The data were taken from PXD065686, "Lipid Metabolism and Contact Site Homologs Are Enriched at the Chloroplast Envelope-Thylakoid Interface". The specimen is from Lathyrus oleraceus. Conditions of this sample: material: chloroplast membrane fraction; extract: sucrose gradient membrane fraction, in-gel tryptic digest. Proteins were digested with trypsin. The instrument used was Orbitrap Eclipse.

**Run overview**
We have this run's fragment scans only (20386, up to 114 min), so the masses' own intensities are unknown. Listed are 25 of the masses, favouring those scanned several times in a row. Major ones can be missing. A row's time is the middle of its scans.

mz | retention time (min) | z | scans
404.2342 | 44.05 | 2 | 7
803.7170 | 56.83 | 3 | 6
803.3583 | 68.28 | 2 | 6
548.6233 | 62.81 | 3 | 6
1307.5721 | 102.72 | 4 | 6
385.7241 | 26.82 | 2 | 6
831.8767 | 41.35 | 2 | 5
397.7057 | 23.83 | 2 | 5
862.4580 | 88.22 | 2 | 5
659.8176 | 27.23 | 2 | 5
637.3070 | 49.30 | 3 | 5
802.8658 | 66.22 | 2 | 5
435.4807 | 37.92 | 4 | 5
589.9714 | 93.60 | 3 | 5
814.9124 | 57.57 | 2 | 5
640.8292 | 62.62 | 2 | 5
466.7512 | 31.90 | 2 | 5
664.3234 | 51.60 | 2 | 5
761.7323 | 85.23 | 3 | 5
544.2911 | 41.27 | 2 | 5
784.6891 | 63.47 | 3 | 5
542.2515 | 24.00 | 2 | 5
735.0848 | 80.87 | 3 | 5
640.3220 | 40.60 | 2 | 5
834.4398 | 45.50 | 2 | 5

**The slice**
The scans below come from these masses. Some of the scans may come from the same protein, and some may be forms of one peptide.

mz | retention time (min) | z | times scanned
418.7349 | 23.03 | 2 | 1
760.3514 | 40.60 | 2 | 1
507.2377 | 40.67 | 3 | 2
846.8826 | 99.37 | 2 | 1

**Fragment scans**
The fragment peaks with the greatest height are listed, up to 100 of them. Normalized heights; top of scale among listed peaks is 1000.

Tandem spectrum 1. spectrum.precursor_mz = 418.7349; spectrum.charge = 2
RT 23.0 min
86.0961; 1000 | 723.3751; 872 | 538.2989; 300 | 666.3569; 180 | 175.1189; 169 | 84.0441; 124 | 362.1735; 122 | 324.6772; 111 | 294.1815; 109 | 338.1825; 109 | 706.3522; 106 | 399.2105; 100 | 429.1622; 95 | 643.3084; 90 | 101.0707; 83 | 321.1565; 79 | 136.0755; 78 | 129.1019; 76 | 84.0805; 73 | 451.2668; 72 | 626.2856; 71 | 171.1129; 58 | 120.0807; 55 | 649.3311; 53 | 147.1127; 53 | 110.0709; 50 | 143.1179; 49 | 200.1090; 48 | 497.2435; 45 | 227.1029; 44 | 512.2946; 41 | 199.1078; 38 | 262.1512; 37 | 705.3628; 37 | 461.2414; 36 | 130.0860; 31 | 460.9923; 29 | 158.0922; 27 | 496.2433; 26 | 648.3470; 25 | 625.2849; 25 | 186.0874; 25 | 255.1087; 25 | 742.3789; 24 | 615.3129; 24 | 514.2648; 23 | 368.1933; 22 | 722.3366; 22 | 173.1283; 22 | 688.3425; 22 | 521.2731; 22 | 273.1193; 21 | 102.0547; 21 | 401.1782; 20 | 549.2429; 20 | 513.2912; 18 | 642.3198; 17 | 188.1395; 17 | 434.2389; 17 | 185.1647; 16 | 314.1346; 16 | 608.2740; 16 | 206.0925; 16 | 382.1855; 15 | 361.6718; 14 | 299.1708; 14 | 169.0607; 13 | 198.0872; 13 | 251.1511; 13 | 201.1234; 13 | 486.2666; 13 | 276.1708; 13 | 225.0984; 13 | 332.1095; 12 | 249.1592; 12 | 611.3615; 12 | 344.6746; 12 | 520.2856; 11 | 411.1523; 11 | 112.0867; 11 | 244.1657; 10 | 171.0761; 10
Peptide: IGQSLYR
Probability: 99%
Source protein: Zeta-carotene desaturase (KIW84_063968, A0A9D5A5I4)
Peak assignments:
86.0961	immonium L/I
723.3751	y6
538.2989	y4
666.3569	y5
175.1189	y1
84.0441	immonium Q-NH3
324.6772	y5-H2O++
338.1825	y2
706.3522	y6-NH3
101.0707	immonium Q
321.1565	y2-NH3
136.0755	immonium Y
451.2668	y3
171.1129	b2
649.3311	y5-NH3
143.1179	a2
705.3628	y6-H2O
158.0922	y1-NH3
648.3470	y5-H2O
186.0874	internal-GQ
255.1087	internal-GQS-H2O
368.1933	b4-H2O
173.1283	internal-SL-CO
521.2731	y4-NH3
273.1193	internal-GQS
434.2389	y3-NH3
299.1708	b3
201.1234	internal-SL
520.2856	y4-H2O
112.0867	immonium R-NH3

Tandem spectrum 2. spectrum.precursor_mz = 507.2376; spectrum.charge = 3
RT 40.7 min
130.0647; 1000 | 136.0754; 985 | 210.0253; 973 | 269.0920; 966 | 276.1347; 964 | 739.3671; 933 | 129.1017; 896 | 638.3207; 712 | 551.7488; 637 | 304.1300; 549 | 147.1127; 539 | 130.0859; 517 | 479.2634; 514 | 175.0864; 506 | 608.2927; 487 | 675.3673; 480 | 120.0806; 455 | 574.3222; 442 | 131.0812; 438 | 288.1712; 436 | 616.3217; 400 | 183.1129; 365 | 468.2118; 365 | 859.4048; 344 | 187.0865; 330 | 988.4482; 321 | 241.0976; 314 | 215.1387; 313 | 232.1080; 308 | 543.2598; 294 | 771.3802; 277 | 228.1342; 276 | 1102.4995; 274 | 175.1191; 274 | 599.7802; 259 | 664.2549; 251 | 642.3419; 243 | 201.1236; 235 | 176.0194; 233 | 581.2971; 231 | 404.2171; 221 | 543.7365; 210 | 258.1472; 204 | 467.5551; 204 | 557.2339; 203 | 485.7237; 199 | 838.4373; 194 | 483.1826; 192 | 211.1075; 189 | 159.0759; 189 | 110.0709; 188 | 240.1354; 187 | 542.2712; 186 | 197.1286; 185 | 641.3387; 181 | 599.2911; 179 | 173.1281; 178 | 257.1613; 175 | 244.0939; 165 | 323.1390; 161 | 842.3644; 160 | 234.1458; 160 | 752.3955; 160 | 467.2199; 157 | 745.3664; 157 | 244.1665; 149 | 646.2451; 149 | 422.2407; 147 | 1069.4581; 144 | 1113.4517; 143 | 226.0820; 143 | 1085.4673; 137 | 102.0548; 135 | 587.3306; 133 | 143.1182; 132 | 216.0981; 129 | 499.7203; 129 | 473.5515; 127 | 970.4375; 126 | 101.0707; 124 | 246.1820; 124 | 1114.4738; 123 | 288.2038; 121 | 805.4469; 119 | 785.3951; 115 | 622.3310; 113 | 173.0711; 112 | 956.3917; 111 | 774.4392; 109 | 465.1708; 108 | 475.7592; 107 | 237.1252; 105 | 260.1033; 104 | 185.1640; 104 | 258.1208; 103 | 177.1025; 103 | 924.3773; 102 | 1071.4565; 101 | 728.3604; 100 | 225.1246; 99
Peptide: SADGSTYVTGLSM(+15.99)SK
Probability: 99%
Source protein: Zeta-carotene desaturase (KIW84_063968, A0A9D5A5I4)
Peak assignments:
136.0754	immonium Y
739.3671	y7
129.1017	y1-H2O
638.3207	y6
147.1127	y1
130.0859	y1-NH3
675.3673	y7-CH4SO
574.3222	y6-CH4SO
131.0812	a2
468.2118	y4
543.2598	y10-NH3++
664.2549	b7-H2O
581.2971	y5
404.2171	y4-CH4SO
258.1472	internal-VTG
838.4373	y8
159.0759	b2
240.1354	internal-VTG-H2O
244.0939	internal-ADG
234.1458	y2
774.4392	y8-CH4SO

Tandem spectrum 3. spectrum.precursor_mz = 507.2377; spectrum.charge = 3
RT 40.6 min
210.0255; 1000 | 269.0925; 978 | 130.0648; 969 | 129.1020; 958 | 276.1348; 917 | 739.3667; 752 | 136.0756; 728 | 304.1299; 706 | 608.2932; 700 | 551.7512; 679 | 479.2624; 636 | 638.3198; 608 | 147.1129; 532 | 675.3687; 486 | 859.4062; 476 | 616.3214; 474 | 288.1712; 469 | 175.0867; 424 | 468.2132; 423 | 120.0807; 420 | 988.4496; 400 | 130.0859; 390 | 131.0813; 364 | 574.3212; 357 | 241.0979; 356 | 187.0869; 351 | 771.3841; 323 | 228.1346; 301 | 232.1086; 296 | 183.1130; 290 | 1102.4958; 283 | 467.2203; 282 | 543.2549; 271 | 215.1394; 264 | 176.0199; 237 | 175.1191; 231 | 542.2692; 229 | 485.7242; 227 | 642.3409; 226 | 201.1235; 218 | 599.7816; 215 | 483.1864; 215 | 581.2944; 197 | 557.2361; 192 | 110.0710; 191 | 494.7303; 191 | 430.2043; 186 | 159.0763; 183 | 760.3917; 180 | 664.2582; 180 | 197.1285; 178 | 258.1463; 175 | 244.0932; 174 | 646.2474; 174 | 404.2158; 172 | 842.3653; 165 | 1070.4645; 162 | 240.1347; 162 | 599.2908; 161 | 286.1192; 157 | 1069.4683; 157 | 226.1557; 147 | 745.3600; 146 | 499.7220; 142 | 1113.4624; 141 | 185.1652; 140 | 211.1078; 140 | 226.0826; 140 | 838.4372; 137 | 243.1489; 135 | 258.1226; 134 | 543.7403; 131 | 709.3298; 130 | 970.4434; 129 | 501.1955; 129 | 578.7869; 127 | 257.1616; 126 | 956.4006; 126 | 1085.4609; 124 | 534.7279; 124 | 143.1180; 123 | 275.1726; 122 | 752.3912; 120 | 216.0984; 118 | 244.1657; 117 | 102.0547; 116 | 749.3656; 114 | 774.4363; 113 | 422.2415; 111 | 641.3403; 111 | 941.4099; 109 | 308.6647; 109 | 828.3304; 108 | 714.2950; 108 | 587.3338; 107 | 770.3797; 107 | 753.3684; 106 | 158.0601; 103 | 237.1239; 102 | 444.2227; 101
Same precursor as scan 2 and at about the same time. The peaks in common include scan 2's b2, y1, y4, y5, y6, y7 and y8.
Peptide: SADGSTYVTGLSM(+15.99)SK
Probability: 99%
Source protein: Zeta-carotene desaturase (KIW84_063968, A0A9D5A5I4)
Peak assignments:
129.1020	y1-H2O
739.3667	y7
136.0756	immonium Y
638.3198	y6
147.1129	y1
675.3687	y7-CH4SO
468.2132	y4
130.0859	y1-NH3
131.0813	a2
574.3212	y6-CH4SO
581.2944	y5
159.0763	b2
664.2582	b7-H2O
404.2158	y4-CH4SO
838.4372	y8
501.1955	b6-H2O
774.4363	y8-CH4SO

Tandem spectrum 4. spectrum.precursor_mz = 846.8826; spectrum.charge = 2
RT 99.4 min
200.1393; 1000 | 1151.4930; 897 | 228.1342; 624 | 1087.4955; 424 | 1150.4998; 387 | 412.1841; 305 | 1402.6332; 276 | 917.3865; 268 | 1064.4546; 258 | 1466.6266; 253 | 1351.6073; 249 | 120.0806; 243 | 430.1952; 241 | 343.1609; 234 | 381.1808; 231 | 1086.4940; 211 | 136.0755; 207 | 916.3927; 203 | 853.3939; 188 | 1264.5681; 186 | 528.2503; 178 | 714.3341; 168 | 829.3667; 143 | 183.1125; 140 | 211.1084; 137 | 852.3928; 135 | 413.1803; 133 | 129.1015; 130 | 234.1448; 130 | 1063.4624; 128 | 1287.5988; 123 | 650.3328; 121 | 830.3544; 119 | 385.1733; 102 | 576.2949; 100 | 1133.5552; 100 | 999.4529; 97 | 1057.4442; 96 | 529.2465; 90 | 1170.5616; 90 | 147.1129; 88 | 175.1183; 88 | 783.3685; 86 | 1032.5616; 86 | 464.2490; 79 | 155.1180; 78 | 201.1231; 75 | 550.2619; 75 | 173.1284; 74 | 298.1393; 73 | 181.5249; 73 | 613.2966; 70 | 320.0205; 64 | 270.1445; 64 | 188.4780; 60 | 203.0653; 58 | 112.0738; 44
Peptide: NLDSISFSDWFM(+15.99)SK
Probability: 99%
Source protein: Zeta-carotene desaturase (KIW84_063968, A0A9D5A5I4)
Peak assignments:
200.1393	a2
228.1342	b2
1150.4998	y9
412.1841	b4-H2O
120.0806	immonium F
430.1952	b4
343.1609	b3
381.1808	y3
1086.4940	y9-CH4SO
916.3927	y7
528.2503	y4
714.3341	y5
829.3667	y6
183.1125	internal-SI-H2O
211.1084	b2-NH3
852.3928	y7-CH4SO
129.1015	y1-H2O
234.1448	y2
1063.4624	y8
650.3328	y5-CH4SO
147.1129	y1
464.2490	y4-CH4SO
201.1231	internal-SI
173.1284	internal-SI-CO
203.0653	internal-DS

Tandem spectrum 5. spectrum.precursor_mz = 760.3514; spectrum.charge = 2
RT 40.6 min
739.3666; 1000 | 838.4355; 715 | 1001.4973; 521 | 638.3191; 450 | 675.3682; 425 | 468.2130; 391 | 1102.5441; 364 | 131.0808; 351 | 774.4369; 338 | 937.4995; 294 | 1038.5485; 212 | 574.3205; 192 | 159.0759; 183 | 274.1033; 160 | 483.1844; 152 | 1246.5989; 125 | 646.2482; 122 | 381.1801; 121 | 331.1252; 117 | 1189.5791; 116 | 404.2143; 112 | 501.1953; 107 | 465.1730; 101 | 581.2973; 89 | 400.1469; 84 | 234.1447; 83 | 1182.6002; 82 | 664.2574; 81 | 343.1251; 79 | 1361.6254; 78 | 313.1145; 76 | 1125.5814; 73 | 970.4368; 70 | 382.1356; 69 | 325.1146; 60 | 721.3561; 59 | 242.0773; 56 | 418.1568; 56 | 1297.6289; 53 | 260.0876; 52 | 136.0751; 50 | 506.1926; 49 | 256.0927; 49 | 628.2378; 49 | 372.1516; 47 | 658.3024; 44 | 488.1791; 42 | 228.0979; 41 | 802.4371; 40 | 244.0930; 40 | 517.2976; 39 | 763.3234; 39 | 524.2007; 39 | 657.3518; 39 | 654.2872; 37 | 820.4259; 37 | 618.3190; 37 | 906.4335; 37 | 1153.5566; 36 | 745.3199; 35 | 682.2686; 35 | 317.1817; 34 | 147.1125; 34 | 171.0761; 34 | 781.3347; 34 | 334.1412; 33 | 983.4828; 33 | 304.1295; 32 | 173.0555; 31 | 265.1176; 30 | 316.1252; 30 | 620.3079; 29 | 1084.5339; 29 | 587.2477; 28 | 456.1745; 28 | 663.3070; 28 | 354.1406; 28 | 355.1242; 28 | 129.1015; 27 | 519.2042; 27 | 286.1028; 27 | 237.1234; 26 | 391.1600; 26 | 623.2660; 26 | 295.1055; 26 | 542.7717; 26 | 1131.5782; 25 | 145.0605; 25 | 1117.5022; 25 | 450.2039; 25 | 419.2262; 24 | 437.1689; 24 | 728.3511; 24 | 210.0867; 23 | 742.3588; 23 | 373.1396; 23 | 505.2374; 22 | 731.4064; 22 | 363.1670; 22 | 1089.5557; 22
The same neutral mass as scan 2, in a different charge state and at about the same time. The peaks in common include that scan's b2, y1, y2, y4, y5, y6, y7 and y8.
Peptide: SADGSTYVTGLSM(+15.99)SK
Probability: 99%
Source protein: Zeta-carotene desaturase (KIW84_063968, A0A9D5A5I4)
Peak assignments:
739.3666	y7
838.4355	y8
1001.4973	y9
638.3191	y6
675.3682	y7-CH4SO
468.2130	y4
1102.5441	y10
131.0808	a2
774.4369	y8-CH4SO
937.4995	y9-CH4SO
1038.5485	y10-CH4SO
574.3205	y6-CH4SO
159.0759	b2
274.1033	b3
1246.5989	y12
381.1801	y3
331.1252	b4
1189.5791	y11
404.2143	y4-CH4SO
501.1953	b6-H2O
581.2973	y5
400.1469	b5-H2O
234.1447	y2
1182.6002	y12-CH4SO
664.2574	b7-H2O
1361.6254	y13
313.1145	b4-H2O
1125.5814	y11-CH4SO
721.3561	y7-H2O
242.0773	internal-DGS-H2O
418.1568	b5
1297.6289	y13-CH4SO
260.0876	internal-DGS
136.0751	immonium Y
256.0927	b3-H2O
244.0930	internal-ADG
517.2976	y5-CH4SO
763.3234	b8-H2O
820.4259	y8-H2O
682.2686	b7
317.1817	y3-CH4SO
147.1125	y1
781.3347	b8
983.4828	y9-H2O
173.0555	internal-DG
265.1176	internal-TY
620.3079	y6-H2O
1084.5339	y10-H2O
129.1015	y1-H2O
519.2042	b6
237.1234	internal-TY-CO
542.7717	y10-H2O++
145.0605	internal-GS
450.2039	y4-H2O
728.3511	p-CH4SO++
363.1670	y3-H2O

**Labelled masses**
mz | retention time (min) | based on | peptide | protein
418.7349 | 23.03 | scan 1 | IGQSLYR | Zeta-carotene desaturase (A0A9D5A5I4)
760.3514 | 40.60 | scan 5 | SADGSTYVTGLSM(+15.99)SK | Zeta-carotene desaturase (A0A9D5A5I4)
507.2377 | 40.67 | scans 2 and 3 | SADGSTYVTGLSM(+15.99)SK | Zeta-carotene desaturase (A0A9D5A5I4)
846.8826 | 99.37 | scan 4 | NLDSISFSDWFM(+15.99)SK | Zeta-carotene desaturase (A0A9D5A5I4)

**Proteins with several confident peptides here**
- Scans 1, 2, 3, 4 and 5: 3 peptides of Zeta-carotene desaturase (KIW84_063968, A0A9D5A5I4). These scans cover residues 219-232, 319-333 and 488-494 of its 576 residues.